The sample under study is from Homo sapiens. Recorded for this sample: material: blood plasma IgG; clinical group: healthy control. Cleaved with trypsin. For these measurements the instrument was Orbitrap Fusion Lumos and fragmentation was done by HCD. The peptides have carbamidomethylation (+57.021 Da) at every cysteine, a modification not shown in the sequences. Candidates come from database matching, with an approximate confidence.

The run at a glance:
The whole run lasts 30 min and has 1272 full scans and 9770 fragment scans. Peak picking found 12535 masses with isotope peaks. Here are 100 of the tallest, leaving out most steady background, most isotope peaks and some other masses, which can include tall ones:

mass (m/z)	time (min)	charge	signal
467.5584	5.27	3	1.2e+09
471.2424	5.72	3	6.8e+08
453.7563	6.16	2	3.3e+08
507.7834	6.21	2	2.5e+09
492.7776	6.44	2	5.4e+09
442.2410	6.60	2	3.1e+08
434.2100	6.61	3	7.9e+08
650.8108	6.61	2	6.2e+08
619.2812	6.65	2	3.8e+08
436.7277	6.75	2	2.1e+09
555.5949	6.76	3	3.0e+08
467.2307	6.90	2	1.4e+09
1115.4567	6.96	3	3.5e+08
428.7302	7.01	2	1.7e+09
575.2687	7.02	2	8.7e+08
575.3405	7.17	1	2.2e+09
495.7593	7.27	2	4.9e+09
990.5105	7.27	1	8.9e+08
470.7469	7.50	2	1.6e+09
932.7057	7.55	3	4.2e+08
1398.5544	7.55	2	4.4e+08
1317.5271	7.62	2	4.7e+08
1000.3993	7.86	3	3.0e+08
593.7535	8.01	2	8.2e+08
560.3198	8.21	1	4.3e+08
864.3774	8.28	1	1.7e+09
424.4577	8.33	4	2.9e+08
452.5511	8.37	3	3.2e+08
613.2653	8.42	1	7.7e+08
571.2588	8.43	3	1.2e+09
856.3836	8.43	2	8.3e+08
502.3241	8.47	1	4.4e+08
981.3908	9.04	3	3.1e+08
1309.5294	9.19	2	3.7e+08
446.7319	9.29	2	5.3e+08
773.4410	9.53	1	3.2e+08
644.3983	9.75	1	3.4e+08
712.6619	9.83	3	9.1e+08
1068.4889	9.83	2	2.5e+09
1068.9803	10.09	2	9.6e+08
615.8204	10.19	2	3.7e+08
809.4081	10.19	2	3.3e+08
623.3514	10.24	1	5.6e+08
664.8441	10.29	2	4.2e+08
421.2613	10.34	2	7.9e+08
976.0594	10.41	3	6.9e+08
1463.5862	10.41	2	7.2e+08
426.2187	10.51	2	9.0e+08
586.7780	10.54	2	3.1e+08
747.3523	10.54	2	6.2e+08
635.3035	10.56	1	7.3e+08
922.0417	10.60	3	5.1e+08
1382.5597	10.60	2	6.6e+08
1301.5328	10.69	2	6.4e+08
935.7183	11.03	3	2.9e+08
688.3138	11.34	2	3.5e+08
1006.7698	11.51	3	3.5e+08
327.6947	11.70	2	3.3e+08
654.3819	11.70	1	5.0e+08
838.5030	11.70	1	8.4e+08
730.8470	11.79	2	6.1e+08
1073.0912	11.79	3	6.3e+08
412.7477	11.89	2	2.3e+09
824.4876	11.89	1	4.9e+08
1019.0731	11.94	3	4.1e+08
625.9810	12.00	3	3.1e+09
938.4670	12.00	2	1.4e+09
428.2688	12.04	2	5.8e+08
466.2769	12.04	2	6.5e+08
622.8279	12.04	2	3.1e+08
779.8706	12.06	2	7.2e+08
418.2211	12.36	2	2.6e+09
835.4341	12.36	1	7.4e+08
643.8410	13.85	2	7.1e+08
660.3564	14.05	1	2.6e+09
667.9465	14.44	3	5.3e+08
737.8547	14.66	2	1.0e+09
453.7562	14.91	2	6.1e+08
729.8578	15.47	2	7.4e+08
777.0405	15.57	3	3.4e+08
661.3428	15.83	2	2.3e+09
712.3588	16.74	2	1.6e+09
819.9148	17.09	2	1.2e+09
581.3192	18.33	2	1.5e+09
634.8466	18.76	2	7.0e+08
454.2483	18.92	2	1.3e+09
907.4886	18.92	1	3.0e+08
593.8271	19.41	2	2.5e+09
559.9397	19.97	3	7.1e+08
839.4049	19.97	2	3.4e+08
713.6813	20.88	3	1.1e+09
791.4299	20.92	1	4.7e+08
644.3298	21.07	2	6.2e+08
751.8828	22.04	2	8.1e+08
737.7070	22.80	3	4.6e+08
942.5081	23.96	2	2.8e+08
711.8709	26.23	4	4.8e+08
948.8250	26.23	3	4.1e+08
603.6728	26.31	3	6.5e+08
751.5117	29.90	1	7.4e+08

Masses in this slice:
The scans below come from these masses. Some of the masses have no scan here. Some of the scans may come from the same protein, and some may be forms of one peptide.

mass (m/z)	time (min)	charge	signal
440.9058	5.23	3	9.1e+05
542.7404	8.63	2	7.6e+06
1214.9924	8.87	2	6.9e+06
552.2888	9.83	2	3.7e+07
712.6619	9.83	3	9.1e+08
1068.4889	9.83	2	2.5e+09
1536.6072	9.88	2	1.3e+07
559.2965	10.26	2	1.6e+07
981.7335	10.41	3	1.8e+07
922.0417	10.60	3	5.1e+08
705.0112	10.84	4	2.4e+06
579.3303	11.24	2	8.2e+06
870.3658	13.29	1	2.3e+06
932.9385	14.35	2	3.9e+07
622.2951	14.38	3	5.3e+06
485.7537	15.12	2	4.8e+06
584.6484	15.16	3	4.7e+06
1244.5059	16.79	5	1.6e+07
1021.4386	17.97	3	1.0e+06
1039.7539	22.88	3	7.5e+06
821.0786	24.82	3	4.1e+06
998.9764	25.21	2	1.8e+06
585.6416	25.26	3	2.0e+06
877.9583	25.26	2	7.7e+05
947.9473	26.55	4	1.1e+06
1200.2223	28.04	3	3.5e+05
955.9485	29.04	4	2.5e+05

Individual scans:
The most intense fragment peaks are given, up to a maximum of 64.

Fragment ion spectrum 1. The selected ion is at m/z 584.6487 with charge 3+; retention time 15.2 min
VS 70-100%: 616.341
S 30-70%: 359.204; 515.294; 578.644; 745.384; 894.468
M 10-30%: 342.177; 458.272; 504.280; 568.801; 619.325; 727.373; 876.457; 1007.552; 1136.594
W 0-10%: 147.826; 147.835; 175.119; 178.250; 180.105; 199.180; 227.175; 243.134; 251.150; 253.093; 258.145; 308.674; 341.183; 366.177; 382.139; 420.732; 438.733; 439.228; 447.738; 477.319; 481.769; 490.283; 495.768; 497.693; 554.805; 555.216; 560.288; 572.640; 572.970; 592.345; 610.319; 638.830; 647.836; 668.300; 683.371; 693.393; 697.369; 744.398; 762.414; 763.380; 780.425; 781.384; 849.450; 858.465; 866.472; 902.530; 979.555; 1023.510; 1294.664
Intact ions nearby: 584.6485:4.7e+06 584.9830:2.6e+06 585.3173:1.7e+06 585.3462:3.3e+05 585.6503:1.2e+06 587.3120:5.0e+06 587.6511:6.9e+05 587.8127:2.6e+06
Proposed peptides: no peptide assigned

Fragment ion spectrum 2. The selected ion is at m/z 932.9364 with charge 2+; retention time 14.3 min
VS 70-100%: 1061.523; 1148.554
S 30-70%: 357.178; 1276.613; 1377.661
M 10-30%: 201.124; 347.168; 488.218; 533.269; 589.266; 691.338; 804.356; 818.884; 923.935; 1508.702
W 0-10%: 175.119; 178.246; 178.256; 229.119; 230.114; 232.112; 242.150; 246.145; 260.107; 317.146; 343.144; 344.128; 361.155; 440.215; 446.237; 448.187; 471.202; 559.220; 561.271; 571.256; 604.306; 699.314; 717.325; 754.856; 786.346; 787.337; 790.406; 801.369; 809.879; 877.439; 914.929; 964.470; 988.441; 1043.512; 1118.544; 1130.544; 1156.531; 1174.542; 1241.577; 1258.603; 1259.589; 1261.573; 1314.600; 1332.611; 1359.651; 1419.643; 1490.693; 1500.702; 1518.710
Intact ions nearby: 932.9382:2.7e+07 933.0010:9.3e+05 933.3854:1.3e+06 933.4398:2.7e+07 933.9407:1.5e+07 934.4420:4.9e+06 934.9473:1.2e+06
Proposed peptides: {"DIQMTQSPSSVSASVGDR": "99%"}
Protein: Immunoglobulin kappa variable 1D-12 (IGKV1D-12, P01611) (or a close relative)
Assignments: 175.119: y1, 201.124: a2, 229.119: b2, 230.114: TQ internal, 232.112: QM-CO internal, 242.150: IQ internal, 260.107: QM internal, 317.146: TQS internal, 343.144: QMT-H2O internal, 347.168: y3, 357.178: b3, 361.155: QMT internal, 446.237: y4, 448.187: MTQS internal, 488.218: b4, 533.269: y5, 561.271: a5, 571.256: b5-H2O, 589.266: b5, 604.306: y6, 691.338: y7, 699.314: b6-H2O, 717.325: b6, 754.856: y15++, 786.346: b7-H2O, 787.337: b7-NH3, 790.406: y8, 804.356: b7, 809.879: y16-H2O++, 818.884: y16++, 877.439: y9, 923.935: precursor-H2O++, 964.470: y10, 988.441: b9, 1043.512: y11-H2O, 1061.523: y11, 1130.544: y12-H2O, 1148.554: y12, 1156.531: b11-H2O, 1174.542: b11, 1258.603: y13-H2O, 1259.589: y13-NH3, 1261.573: b12, 1276.613: y13, 1314.600: b13-H2O, 1332.611: b13, 1359.651: y14-H2O, 1377.661: y14, 1419.643: b14, 1490.693: y15-H2O, 1500.702: b15-H2O, 1508.702: y15, 1518.710: b15

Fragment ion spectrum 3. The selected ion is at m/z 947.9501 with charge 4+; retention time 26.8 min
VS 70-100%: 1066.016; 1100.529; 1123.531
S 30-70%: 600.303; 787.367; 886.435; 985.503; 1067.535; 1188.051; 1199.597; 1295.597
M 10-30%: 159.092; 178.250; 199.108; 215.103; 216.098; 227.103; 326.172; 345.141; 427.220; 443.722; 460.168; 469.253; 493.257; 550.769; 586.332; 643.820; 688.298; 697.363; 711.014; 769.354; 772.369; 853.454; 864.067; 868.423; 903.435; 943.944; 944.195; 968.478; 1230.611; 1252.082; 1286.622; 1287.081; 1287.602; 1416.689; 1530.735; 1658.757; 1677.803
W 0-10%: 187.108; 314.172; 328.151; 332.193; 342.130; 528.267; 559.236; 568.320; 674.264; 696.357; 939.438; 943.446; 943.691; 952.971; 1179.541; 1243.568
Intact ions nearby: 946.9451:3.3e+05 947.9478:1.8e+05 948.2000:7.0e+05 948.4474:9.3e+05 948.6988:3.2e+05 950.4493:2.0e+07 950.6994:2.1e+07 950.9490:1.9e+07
Proposed peptides: {"TPEVTCVVVDVSQEDPEVQFNWYVDGVEVHNAK": "70%", "PTEVTCVVVDVSQEDPEVQFNWYVDGVEVHNAK": "25%"}
The peaks leave doubt about the order of one residue pair.
Protein: Immunoglobulin heavy constant gamma 4 (IGHG4, P01861), if the peptide is right
Assignments under the best match: 159.092: immonium W, 187.108: VS internal, 199.108: b2, 215.103: VD internal, 216.098: SQ internal, 227.103: PE internal, 314.172: VVD internal, 326.172: PEV internal, 328.151: b3, 332.193: y3, 342.130: EDP internal, 345.141: SQE internal, 427.220: b4, 460.168: SQED internal, 469.253: y4, 528.267: b5, 568.320: y5, 688.298: b6, 697.363: y6, 711.014: y18+++, 769.354: b7-H2O, 787.367: b7, 853.454: y8, 864.067: y22+++, 868.423: b8-H2O, 886.435: b8, 903.435: y15++, 943.446: precursor-H2O++++, 943.691: precursor-NH3++++, 943.944: precursor-NH3++++ isotope, 944.195: precursor-NH3++++ 2nd isotope, 952.971: y16++, 968.478: y9, 985.503: b9, 1066.016: y18++, 1100.529: b10, 1123.531: y19++, 1179.541: y20-NH3++, 1188.051: y20++, 1199.597: b11, 1230.611: y11, 1243.568: y21-NH3++, 1252.082: y21++, 1286.622: b12, 1287.081: y22-NH3++, 1295.597: y22++, 1416.689: y12, 1530.735: y13, 1658.757: b15, 1677.803: y14

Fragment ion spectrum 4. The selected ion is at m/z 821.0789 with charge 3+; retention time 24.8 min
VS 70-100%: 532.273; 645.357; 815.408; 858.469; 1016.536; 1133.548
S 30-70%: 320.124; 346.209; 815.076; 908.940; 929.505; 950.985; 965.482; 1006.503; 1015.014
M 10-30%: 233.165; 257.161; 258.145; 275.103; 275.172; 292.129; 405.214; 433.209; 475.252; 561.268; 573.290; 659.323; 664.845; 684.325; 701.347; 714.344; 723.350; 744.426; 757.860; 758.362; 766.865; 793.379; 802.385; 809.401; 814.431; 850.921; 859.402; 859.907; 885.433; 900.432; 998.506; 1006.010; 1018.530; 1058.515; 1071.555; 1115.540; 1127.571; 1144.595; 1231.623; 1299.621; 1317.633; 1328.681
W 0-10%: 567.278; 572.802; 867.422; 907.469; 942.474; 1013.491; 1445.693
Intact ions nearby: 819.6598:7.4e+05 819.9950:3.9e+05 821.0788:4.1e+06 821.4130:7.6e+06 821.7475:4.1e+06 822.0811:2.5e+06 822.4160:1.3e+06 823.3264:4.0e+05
Proposed peptides: {"NLDGSIHYGSLQSWLRVTEER via the M+1 peak": "40%", "NLDGSIHYGSLQ(+0.98)SWLRVTEER": "10%", "N(+0.98)LDGSIHYGSLQSWLRVTEER": "10%", "something unlisted": "40%"}
The extra dalton could be deamidation or an isotope peak.
Protein: Unconventional myosin-IXa (MYO9A, B2RTY4), if the peptide is right
Assignments under the best match: 433.209: y3, 815.076: precursor-NH3+++, 815.408: precursor-NH3+++ isotope, 900.432: b8, 1006.010: b18-NH3++, 1006.503: b18-NH3++ isotope, 1071.555: y8-NH3

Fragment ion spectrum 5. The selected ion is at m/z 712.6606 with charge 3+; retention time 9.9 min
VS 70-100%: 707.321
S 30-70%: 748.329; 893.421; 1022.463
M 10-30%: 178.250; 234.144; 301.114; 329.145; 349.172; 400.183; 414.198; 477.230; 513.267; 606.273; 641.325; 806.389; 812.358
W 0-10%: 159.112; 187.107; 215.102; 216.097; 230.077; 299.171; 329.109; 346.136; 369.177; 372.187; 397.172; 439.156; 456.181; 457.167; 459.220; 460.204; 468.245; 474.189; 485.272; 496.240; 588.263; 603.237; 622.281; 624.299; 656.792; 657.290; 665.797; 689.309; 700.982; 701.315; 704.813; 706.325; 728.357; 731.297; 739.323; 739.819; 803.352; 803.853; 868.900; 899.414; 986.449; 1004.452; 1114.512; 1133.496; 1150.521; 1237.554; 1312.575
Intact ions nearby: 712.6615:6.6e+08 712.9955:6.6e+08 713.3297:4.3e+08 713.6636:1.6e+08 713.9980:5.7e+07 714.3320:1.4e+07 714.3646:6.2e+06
Proposed peptides: {"VDNALQSGNSQESVTEQDSK": "99%"}
Protein: Immunoglobulin kappa light chain (P0DOX7) (or a close relative)
Assignments: 187.107: a2, 215.102: b2, 216.097: QS internal, 230.077: DN internal, 234.144: y2, 299.171: NAL internal, 301.114: DNA internal, 329.145: b3, 346.136: SGNS internal, 349.172: y3, 372.187: a4, 400.183: b4, 414.198: DNAL internal, 459.220: y4-H2O, 460.204: y4-NH3, 477.230: y4, 485.272: a5, 496.240: b5-NH3, 513.267: b5, 588.263: y5-H2O, 606.273: y5, 624.299: b6-NH3, 641.325: b6, 689.309: y6-H2O, 704.813: y13++, 707.321: y6, 728.357: b7, 739.323: y14-H2O++, 739.819: y14-NH3++, 748.329: y14++, 803.352: y15-H2O++, 803.853: y15-NH3++, 806.389: y7, 812.358: y15++, 868.900: y16++, 893.421: y8, 899.414: b9, 986.449: b10, 1004.452: y9-H2O, 1022.463: y9, 1114.512: b11, 1133.496: y10-NH3, 1150.521: y10, 1237.554: y11, 1312.575: b13-H2O

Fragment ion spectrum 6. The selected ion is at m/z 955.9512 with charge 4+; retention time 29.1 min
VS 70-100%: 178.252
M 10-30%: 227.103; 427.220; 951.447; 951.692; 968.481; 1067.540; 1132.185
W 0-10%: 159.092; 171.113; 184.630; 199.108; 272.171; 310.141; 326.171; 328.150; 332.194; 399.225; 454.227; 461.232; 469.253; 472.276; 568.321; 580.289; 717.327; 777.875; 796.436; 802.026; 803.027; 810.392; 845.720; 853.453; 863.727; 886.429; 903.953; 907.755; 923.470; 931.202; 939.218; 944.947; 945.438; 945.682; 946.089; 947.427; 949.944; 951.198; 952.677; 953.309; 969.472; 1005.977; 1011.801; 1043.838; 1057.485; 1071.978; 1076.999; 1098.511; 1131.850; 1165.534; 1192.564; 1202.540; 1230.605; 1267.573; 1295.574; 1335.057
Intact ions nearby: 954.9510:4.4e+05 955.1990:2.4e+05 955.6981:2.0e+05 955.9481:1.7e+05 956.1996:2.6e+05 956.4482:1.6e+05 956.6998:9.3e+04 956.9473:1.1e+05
Proposed peptides: {"TPEVTCVVVDVSQEDPEVQFNW(+31.99)YVDGVEVHNAK": "70%", "something unlisted": "30%"}
Protein: Immunoglobulin heavy constant gamma 4 (IGHG4, P01861), if the peptide is right
Assignments: 159.092: immonium W, 171.113: a2, 199.108: b2, 310.141: b3-H2O, 326.171: PEV internal, 328.150: b3, 332.194: y3, 399.225: a4, 427.220: b4, 454.227: PEVQ internal, 469.253: y4, 568.321: y5, 796.436: y7, 803.027: y20+++, 845.720: y21+++, 853.453: y8, 886.429: b8, 907.755: y23+++, 946.089: y24+++, 951.447: precursor-H2O++++, 951.692: precursor-NH3++++, 968.481: y9, 1067.540: y10, 1098.511: y28+++, 1132.185: y29+++, 1230.605: y11

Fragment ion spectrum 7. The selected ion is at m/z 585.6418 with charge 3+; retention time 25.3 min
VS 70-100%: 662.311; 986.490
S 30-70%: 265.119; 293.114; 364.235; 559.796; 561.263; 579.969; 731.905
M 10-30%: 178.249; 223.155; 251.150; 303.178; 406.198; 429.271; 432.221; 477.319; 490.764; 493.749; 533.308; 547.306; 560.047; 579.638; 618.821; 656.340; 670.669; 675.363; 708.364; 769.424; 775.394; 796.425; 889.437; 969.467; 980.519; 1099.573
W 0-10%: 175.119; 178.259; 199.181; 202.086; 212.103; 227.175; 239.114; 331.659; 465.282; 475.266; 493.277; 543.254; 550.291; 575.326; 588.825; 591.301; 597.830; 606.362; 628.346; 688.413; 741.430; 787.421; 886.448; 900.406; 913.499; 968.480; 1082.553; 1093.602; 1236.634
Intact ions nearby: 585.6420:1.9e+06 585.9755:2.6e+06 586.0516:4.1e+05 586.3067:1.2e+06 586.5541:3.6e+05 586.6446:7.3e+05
Proposed peptides: {"YEILHLPNLTEEQR": "99%"}
Protein: Immunoglobulin G-binding protein A (spa, P38507, Staphylococcus aureus), a common contaminant
Assignments: 175.119: y1, 199.181: IL-CO internal, 212.103: PN internal, 223.155: LH-CO internal, 227.175: IL internal, 251.150: LH internal, 265.119: a2, 293.114: b2, 303.178: y2, 331.659: y5++, 364.235: ILH internal, 406.198: b3, 432.221: y3, 477.319: ILHL internal, 490.764: b8++, 493.277: EILH internal, 493.749: y8++, 543.254: y4-H2O, 547.306: b9++, 550.291: y9++, 561.263: y4, 579.638: precursor-H2O+++, 579.969: precursor-NH3+++, 588.825: b10-H2O++, 597.830: b10++, 618.821: y10++, 628.346: a5, 656.340: b5, 662.311: y5, 675.363: y11++, 731.905: y12++, 741.430: a6, 769.424: b6, 775.394: y6, 787.421: y13-H2O++, 796.425: y13++, 889.437: y7, 968.480: y8-H2O, 969.467: y8-NH3, 980.519: b8, 986.490: y8, 1082.553: y9-NH3, 1093.602: b9, 1099.573: y9, 1236.634: y10

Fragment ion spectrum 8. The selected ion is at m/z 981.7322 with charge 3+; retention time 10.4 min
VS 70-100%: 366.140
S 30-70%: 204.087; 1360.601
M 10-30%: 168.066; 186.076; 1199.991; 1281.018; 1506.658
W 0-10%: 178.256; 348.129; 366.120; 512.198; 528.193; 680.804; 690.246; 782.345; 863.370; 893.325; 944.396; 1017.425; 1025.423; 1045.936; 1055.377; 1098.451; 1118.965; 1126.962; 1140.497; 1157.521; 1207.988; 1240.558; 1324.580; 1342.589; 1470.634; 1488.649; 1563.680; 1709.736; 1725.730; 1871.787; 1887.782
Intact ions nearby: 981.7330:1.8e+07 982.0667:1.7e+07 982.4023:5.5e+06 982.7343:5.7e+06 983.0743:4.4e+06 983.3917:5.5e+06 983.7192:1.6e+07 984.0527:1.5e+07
Proposed peptides: unassigned

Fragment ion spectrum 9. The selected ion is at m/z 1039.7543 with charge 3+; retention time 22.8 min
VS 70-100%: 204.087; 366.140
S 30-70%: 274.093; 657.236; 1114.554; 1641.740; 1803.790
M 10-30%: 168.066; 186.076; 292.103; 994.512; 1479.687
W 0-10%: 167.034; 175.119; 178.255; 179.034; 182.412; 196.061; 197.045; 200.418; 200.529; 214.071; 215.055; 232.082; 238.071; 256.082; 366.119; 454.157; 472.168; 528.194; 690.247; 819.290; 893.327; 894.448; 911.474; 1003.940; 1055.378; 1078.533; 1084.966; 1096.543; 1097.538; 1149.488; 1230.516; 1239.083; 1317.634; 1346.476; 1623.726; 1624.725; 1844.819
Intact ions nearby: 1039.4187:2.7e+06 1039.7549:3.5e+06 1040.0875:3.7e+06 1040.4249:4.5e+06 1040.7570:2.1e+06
Proposed peptides: unidentified

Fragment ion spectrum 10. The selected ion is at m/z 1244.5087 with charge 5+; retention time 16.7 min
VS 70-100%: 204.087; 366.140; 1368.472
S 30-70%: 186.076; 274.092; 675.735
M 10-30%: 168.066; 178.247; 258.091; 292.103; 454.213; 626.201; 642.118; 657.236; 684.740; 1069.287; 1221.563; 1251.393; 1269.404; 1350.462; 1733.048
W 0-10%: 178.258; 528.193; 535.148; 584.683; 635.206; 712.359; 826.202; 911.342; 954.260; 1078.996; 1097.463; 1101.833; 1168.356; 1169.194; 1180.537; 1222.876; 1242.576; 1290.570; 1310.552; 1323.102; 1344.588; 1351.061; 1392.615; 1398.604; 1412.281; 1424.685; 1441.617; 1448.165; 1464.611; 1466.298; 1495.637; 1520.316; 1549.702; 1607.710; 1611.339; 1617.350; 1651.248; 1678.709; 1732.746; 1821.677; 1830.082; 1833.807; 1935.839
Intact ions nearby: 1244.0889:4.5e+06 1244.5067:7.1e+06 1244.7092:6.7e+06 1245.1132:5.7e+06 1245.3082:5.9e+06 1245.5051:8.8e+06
Proposed peptides: not identified

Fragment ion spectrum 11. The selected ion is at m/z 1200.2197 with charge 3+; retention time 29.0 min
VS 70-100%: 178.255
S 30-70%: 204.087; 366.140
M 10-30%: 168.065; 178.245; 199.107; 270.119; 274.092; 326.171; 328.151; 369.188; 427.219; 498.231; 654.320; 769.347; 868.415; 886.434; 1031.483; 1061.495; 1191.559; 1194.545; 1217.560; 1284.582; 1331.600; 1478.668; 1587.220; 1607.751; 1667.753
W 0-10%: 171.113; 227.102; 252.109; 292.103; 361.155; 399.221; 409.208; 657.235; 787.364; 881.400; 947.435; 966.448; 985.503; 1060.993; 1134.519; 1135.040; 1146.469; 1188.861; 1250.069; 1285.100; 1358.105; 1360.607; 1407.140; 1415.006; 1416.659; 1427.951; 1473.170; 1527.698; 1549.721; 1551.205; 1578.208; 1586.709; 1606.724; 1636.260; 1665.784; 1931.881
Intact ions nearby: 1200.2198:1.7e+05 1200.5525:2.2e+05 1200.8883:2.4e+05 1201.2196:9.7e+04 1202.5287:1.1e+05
Proposed peptides: {"TPEVTCVVVDVSHEDPEVQFNWYVDGVEVHN": "99%"}
Protein: Immunoglobulin heavy constant gamma 2 (IGHG2, P01859)
Assignments: 171.113: a2, 199.107: b2, 227.102: PE internal, 252.109: y2-H2O, 270.119: y2, 326.171: PEV internal, 328.151: b3, 361.155: VTC internal, 369.188: y3, 399.221: a4, 409.208: b4-H2O, 427.219: b4, 498.231: y4, 654.320: y6, 769.347: y7, 787.364: b7, 868.415: y8, 886.434: b8, 947.435: b17++, 966.448: y16++, 985.503: b9, 1031.483: y9, 1060.993: b19++, 1061.495: b19++ isotope, 1134.519: b20++, 1191.559: b21++, 1194.545: precursor-NH3+++, 1217.560: y10, 1250.069: y21++, 1284.582: b22++, 1331.600: y11, 1407.140: b24-NH3++, 1473.170: b25++, 1478.668: y12, 1551.205: b27++, 1578.208: y27-NH3++, 1586.709: y27++, 1587.220: y27++ isotope, 1606.724: y13, 1636.260: y28++, 1667.753: b15, 1931.881: y16

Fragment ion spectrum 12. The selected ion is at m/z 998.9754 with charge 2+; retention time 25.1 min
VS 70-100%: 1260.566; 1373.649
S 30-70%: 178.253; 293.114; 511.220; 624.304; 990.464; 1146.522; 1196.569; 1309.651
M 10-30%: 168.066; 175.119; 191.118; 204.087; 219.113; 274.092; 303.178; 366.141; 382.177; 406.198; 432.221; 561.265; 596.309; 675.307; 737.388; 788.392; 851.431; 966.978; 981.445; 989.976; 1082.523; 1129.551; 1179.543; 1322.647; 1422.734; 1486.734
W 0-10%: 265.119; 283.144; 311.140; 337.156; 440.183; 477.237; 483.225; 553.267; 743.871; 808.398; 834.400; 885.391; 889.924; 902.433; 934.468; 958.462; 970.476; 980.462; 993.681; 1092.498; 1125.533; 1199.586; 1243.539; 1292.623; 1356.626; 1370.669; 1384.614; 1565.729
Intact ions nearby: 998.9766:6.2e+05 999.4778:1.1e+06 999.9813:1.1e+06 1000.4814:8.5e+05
Proposed peptides: {"AFYEILNM(+15.99)PNLNEEQR": "95%"}
Protein: Immunoglobulin G-binding protein A (spa, P38507, Staphylococcus aureus), a common contaminant
Assignments: 175.119: y1, 191.118: a2, 219.113: b2, 265.119: YE-CO internal, 283.144: FY-CO internal, 293.114: YE internal, 303.178: y2, 311.140: FY internal, 382.177: b3, 406.198: YEI internal, 432.221: y3, 440.183: FYE internal, 483.225: a4, 511.220: b4, 553.267: FYEI internal, 561.265: y4, 596.309: a5, 624.304: b5, 675.307: y5, 737.388: b6, 743.871: y12++, 788.392: y6, 808.398: y13++, 834.400: b7-NH3, 851.431: b7, 889.924: y14++, 902.433: y7, 934.468: b8-CH4SO, 966.978: precursor-CH4SO++, 980.462: b8-H2O, 981.445: b8-NH3, 989.976: precursor-H2O++, 990.464: precursor-NH3++, 1082.523: y9-CH4SO, 1146.522: y9, 1196.569: y10-CH4SO, 1243.539: y10-NH3, 1260.566: y10, 1309.651: y11-CH4SO, 1322.647: b11, 1356.626: y11-NH3, 1373.649: y11, 1422.734: y12-CH4SO, 1486.734: y12, 1565.729: b13

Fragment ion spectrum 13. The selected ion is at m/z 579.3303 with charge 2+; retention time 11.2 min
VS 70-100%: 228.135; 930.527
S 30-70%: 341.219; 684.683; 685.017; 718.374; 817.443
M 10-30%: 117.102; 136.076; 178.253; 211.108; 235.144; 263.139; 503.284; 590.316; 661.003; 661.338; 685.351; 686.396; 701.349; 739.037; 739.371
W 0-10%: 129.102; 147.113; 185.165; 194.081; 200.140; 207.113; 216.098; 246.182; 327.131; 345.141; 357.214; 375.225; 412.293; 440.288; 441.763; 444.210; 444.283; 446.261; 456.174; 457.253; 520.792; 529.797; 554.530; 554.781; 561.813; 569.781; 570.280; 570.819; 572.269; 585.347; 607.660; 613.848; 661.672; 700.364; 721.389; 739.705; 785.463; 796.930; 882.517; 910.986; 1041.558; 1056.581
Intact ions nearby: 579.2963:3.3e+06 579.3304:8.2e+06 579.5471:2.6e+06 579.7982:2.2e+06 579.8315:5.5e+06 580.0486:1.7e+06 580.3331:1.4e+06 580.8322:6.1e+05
Proposed peptides: {"VQLVQSGAEVK": "99%"}
Protein: Immunoglobulin heavy variable 5-51 (IGHV5-51, A0A0C4DH38) (or a close relative)
Assignments: 129.102: y1-H2O, 147.113: y1, 200.140: a2, 211.108: b2-NH3, 216.098: QS internal, 228.135: b2, 246.182: y2, 341.219: b3, 345.141: SGAE internal, 357.214: y3-H2O, 375.225: y3, 412.293: a4, 440.288: b4, 446.261: y4, 457.253: y9-NH3++, 503.284: y5, 520.792: y10-H2O++, 529.797: y10++, 570.819: precursor-NH3++, 590.316: y6, 700.364: y7-H2O, 701.349: y7-NH3, 718.374: y7, 817.443: y8, 930.527: y9, 1041.558: y10-NH3

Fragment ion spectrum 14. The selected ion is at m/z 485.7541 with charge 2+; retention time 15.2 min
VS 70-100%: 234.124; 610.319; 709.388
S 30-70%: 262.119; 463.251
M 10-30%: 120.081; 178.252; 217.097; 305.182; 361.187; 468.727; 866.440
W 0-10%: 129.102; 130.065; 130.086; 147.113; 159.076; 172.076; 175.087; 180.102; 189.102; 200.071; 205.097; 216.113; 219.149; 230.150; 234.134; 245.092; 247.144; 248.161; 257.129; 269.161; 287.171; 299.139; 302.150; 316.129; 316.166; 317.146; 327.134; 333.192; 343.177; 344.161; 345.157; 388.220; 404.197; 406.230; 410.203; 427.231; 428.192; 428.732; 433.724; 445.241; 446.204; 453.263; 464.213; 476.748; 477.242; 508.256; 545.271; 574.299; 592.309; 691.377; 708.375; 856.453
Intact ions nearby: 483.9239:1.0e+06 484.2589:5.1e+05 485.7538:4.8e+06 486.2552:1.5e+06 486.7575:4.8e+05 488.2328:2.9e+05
Proposed peptides: {"NFVFGTGTK": "99%"}
Protein: Immunoglobulin lambda-1 light chain (P0DOX8)
Assignments: 120.081: immonium F, 129.102: y1-H2O, 130.086: y1-NH3, 147.113: y1, 159.076: GT internal, 205.097: FG internal, 219.149: FV-CO internal, 230.150: y2-H2O, 234.124: a2, 245.092: b2-NH3, 247.144: FV internal, 248.161: y2, 262.119: b2, 287.171: y3-H2O, 305.182: y3, 317.146: GTGT internal, 333.192: a3, 343.177: b3-H2O, 344.161: b3-NH3, 361.187: b3, 388.220: y4-H2O, 406.230: y4, 428.732: y8++, 445.241: y5-H2O, 463.251: y5, 476.748: precursor-H2O++, 477.242: precursor-NH3++, 508.256: b4, 592.309: y6-H2O, 610.319: y6, 691.377: y7-H2O, 709.388: y7, 856.453: y8

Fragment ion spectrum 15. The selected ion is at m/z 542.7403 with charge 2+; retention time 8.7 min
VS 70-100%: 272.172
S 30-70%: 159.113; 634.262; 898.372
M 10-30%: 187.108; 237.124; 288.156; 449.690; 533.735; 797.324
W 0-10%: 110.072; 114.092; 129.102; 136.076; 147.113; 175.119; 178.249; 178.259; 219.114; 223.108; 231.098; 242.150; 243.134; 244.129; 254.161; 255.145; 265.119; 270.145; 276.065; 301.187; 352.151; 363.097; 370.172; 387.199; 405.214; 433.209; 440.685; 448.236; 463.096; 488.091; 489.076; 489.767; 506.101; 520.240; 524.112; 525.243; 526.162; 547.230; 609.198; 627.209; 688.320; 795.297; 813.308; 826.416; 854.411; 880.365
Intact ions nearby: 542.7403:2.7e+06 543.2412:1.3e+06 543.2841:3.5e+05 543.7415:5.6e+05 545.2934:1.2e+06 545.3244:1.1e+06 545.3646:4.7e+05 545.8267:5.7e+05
Proposed peptides: {"SVTYSCDPR": "99%"}
Protein: C4b-binding protein alpha chain (C4BPA, P04003)
Assignments: 136.076: immonium Y, 159.113: a2, 175.119: y1, 187.108: b2, 237.124: TY-CO internal, 254.161: y2-H2O, 255.145: y2-NH3, 265.119: TY internal, 270.145: b3-H2O, 272.172: y2, 276.065: CD internal, 288.156: b3, 352.151: TYS internal, 363.097: SCD internal, 370.172: y3-NH3, 387.199: y3, 433.209: b4-H2O, 440.685: y7-H2O++, 449.690: y7++, 520.240: b5-H2O, 526.162: YSCD internal, 533.735: precursor-H2O++, 547.230: y4, 634.262: y5, 795.297: b7-H2O, 797.324: y6, 813.308: b7, 880.365: y7-H2O, 898.372: y7

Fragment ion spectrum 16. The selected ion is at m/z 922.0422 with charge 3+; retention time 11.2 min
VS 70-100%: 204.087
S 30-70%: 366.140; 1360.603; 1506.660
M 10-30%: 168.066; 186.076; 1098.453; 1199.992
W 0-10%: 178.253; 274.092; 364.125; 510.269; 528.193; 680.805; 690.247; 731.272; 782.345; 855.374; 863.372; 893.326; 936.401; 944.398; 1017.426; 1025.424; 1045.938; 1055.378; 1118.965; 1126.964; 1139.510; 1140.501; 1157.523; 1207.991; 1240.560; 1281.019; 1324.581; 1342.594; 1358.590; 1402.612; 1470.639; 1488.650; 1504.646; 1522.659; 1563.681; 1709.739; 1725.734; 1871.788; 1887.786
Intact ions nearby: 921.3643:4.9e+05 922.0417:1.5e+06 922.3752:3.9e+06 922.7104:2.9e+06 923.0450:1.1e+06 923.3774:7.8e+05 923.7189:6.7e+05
Proposed peptides: unknown

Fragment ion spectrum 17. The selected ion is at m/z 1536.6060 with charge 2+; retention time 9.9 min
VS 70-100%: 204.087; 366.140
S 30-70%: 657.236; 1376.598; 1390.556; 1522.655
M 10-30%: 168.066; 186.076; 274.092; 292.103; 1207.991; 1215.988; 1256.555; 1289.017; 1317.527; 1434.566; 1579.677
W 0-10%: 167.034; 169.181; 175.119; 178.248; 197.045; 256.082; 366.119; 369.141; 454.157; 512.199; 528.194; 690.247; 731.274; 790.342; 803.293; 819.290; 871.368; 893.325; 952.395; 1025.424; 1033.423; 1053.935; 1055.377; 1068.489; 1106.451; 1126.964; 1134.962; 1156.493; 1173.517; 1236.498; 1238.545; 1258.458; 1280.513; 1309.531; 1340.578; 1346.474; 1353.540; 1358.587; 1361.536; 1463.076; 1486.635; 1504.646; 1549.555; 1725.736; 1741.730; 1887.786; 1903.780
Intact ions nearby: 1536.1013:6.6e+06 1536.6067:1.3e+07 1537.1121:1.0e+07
Proposed peptides: unidentified

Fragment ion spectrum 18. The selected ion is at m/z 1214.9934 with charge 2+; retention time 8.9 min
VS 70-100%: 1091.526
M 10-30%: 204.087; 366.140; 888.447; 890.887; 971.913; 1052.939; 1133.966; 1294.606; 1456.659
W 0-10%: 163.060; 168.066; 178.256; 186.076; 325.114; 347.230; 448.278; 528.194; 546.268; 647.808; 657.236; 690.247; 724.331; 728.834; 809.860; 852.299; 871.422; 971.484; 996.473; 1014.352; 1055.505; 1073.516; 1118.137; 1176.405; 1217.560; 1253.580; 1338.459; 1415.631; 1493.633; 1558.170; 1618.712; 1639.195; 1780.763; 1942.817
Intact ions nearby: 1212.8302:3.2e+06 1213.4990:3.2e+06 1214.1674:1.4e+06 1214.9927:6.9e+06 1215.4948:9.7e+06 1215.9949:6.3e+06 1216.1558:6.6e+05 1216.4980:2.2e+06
Proposed peptides: no reliable match

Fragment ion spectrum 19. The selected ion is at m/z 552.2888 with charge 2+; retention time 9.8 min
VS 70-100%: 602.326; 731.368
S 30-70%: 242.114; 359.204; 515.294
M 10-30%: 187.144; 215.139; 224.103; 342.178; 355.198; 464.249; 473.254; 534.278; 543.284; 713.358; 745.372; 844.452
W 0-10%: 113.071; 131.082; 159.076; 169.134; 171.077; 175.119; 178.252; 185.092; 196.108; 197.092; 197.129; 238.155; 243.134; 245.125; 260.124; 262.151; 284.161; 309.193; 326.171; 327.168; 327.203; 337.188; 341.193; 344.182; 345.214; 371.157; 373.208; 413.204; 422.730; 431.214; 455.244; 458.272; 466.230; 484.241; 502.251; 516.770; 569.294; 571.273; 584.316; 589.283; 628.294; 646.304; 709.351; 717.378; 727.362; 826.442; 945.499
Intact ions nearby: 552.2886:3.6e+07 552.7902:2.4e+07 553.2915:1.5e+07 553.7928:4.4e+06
Proposed peptides: {"ASTLESGVPSR": "99%"}
Assignments: 131.082: a2, 159.076: b2, 169.134: VP-CO internal, 175.119: y1, 185.092: PS internal, 187.144: TL-CO internal, 197.129: VP internal, 215.139: TL internal, 242.114: b3-H2O, 243.134: LE internal, 245.125: y2-NH3, 260.124: b3, 262.151: y2, 284.161: VPS internal, 326.171: TLE-H2O internal, 341.193: y3-H2O, 342.178: y3-NH3, 344.182: TLE internal, 345.214: a4, 355.198: b4-H2O, 359.204: y3, 373.208: b4, 422.730: y8++, 431.214: STLE internal, 458.272: y4, 464.249: y9-H2O++, 473.254: y9++, 484.241: b5-H2O, 502.251: b5, 515.294: y5, 516.770: y10++, 543.284: precursor-H2O++, 571.273: b6-H2O, 584.316: y6-H2O, 589.283: b6, 602.326: y6, 628.294: b7-H2O, 646.304: b7, 713.358: y7-H2O, 717.378: a8, 727.362: b8-H2O, 731.368: y7, 745.372: b8, 826.442: y8-H2O, 844.452: y8, 945.499: y9

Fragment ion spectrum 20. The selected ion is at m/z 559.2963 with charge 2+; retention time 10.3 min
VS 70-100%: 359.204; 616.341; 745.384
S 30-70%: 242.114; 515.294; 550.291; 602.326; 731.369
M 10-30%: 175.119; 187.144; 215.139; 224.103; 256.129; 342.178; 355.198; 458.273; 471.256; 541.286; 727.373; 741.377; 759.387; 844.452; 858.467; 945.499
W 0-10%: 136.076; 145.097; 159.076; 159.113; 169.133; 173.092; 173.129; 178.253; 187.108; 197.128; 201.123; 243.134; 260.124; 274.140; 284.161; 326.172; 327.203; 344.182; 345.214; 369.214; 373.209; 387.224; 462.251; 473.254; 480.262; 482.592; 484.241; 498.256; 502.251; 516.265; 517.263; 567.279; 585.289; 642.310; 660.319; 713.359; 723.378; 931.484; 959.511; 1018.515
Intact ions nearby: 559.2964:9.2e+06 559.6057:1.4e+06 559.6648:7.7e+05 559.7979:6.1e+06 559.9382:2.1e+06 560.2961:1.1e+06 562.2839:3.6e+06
Compared with scan 19, the neutral mass is about 14.01 Da heavier. The peaks in common include scan 19's b2, b3, b4, y1, y3, y4, y5 and y6. Moved by the same mass: that scan's b5 to 516.265, b7 to 660.319, b8 to 759.387, y7 to 745.384, y8 to 858.467.
Proposed peptides: {"ASTLE(+14.02)SGVPSR": "75%", "something unlisted": "25%"}
Assignments: 159.076: b2, 169.133: VP-CO internal, 175.119: y1, 187.144: TL-CO internal, 197.128: VP internal, 215.139: TL internal, 242.114: b3-H2O, 260.124: b3, 284.161: VPS internal, 326.172: LE(+14.02)S-H2O internal, 342.178: y3-NH3, 344.182: LE(+14.02)S internal, 345.214: a4, 355.198: b4-H2O, 359.204: y3, 373.209: b4, 458.273: y4, 471.256: y9-H2O++, 480.262: y9++, 498.256: b5-H2O, 515.294: y5, 516.265: b5, 550.291: precursor-H2O++, 585.289: b6-H2O, 602.326: y6, 642.310: b7-H2O, 660.319: b7, 727.373: y7-H2O, 741.377: b8-H2O, 745.384: y7, 759.387: b8, 858.467: y8, 959.511: y9

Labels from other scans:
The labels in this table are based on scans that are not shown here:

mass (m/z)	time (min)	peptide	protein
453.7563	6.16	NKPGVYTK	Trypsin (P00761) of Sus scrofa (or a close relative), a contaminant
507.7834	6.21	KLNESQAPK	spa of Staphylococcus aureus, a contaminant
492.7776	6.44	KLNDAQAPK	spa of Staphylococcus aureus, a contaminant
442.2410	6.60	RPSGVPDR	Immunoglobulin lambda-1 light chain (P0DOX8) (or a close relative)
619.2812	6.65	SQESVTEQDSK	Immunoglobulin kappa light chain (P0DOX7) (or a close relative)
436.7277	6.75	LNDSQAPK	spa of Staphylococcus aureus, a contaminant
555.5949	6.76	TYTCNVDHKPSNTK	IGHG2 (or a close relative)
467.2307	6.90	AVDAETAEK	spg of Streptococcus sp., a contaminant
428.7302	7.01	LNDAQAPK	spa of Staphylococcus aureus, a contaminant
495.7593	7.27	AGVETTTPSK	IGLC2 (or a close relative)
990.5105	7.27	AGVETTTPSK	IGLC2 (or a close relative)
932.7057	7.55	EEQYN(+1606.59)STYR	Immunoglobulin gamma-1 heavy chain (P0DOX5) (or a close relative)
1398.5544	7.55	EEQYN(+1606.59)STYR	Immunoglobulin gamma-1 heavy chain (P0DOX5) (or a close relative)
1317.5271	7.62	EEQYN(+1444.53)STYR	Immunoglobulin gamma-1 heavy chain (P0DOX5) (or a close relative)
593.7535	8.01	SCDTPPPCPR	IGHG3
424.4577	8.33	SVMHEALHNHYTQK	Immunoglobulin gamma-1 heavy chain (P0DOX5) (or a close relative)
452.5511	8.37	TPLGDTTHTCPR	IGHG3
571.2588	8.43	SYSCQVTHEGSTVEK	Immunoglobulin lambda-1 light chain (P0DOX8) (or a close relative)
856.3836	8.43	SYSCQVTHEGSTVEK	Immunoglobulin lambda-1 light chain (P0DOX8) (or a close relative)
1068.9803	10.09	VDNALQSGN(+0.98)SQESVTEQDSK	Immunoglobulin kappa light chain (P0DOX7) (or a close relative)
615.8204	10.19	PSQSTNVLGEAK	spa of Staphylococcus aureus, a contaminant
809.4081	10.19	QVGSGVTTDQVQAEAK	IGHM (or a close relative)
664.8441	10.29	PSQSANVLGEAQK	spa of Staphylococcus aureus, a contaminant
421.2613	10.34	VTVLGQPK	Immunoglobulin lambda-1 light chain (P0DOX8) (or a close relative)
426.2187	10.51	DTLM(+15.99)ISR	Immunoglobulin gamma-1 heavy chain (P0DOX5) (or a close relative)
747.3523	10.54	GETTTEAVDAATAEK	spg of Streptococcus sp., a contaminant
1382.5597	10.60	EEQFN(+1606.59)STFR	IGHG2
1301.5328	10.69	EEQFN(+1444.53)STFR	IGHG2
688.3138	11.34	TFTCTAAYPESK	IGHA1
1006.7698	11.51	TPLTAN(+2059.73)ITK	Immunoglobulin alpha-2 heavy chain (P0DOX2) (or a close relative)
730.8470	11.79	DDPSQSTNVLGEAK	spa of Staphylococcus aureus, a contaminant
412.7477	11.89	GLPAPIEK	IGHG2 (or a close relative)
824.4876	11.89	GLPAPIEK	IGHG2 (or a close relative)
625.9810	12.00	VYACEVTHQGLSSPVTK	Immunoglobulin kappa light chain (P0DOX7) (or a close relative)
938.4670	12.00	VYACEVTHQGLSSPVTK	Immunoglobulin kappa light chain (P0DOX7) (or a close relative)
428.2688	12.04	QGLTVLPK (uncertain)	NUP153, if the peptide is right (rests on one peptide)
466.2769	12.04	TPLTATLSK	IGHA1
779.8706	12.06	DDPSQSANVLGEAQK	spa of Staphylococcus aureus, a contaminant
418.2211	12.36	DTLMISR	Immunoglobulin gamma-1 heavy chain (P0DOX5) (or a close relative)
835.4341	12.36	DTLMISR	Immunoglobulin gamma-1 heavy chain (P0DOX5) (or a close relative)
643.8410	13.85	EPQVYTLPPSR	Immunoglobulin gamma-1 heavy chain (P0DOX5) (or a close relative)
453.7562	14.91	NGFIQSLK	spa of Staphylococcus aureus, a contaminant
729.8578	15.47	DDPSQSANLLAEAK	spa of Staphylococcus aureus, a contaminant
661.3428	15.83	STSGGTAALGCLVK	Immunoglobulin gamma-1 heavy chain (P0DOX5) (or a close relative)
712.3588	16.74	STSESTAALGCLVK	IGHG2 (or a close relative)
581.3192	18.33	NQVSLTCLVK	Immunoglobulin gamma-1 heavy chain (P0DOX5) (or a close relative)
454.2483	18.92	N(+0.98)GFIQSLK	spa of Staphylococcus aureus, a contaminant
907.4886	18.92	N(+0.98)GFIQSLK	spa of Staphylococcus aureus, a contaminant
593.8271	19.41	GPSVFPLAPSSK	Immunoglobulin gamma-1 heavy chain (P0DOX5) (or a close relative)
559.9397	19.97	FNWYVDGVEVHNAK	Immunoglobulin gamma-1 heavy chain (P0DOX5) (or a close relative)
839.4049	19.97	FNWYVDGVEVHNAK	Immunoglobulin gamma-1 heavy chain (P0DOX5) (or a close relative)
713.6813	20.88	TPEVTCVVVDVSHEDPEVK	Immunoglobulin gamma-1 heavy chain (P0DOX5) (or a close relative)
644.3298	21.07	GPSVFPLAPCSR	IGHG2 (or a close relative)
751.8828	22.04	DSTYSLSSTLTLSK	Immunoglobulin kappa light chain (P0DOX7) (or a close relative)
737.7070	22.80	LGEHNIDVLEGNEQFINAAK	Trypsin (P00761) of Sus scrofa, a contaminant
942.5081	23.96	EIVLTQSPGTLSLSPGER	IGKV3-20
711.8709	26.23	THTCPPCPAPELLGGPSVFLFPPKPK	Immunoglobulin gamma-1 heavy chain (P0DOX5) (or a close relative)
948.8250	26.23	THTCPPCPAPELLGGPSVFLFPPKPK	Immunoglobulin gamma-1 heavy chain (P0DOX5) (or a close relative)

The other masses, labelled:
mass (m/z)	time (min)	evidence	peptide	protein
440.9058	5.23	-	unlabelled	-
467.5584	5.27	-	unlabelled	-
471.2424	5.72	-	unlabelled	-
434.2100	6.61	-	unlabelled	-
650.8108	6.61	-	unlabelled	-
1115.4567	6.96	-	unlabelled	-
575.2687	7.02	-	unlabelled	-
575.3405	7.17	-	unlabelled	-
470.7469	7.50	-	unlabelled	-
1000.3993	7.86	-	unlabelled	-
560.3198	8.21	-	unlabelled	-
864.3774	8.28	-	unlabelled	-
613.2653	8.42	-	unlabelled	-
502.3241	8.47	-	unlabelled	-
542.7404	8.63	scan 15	SVTYSCDPR	C4BPA
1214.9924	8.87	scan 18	unlabelled	-
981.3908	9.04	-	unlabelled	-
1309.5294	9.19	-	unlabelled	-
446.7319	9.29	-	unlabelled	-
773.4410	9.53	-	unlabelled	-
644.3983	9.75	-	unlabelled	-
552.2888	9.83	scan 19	ASTLESGVPSR	-
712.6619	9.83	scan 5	VDNALQSGNSQESVTEQDSK	Immunoglobulin kappa light chain (P0DOX7) (or a close relative)
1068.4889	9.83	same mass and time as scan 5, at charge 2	VDNALQSGNSQESVTEQDSK	Immunoglobulin kappa light chain (P0DOX7) (or a close relative)
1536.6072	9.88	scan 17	unlabelled	-
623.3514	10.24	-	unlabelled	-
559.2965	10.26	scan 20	ASTLE(+14.02)SGVPSR (uncertain)	-
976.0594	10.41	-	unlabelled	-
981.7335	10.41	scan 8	unlabelled	-
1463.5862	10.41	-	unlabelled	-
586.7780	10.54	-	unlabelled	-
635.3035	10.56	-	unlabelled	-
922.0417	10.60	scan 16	unlabelled	-
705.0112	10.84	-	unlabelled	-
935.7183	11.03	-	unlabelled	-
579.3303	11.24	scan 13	VQLVQSGAEVK	IGHV5-51 (or a close relative)
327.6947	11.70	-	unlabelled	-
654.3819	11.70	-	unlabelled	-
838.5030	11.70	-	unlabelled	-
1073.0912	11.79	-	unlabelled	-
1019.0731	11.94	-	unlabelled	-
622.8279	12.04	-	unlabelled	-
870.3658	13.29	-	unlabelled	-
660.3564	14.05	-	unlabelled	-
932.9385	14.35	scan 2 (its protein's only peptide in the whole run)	DIQMTQSPSSVSASVGDR	IGKV1D-12 (or a close relative) (rests on one peptide)
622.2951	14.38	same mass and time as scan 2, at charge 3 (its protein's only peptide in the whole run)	DIQMTQSPSSVSASVGDR	IGKV1D-12 (or a close relative) (rests on one peptide)
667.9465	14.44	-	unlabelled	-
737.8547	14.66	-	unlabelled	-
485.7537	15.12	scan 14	NFVFGTGTK	Immunoglobulin lambda-1 light chain (P0DOX8)
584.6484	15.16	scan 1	unlabelled	-
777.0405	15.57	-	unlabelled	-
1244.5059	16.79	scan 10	unlabelled	-
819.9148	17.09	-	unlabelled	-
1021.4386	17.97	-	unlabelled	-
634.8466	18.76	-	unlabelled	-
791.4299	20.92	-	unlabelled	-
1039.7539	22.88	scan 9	unlabelled	-
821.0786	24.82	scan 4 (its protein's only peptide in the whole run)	NLDGSIHYGSLQSWLRVTEER via the M+1 peak (only a guess)	MYO9A, if the peptide is right (rests on one peptide)
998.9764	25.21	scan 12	AFYEILNM(+15.99)PNLNEEQR	spa of Staphylococcus aureus, a contaminant
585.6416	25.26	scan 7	YEILHLPNLTEEQR	spa of Staphylococcus aureus, a contaminant
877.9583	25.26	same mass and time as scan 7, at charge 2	YEILHLPNLTEEQR	spa of Staphylococcus aureus, a contaminant
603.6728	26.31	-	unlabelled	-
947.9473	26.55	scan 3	TPEVTCVVVDVSQEDPEVQFNWYVDGVEVHNAK (uncertain)	IGHG4, if the peptide is right
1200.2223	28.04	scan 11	TPEVTCVVVDVSHEDPEVQFNWYVDGVEVHN	IGHG2
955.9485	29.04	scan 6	TPEVTCVVVDVSQEDPEVQFNW(+31.99)YVDGVEVHNAK (uncertain)	IGHG4, if the peptide is right
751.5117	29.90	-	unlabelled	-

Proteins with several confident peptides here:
- Scans 7 and 12: 2 peptides of Immunoglobulin G-binding protein A (spa, P38507, Staphylococcus aureus), a common contaminant. These scans cover residues 107-122 and 283-296 of its 508 residues.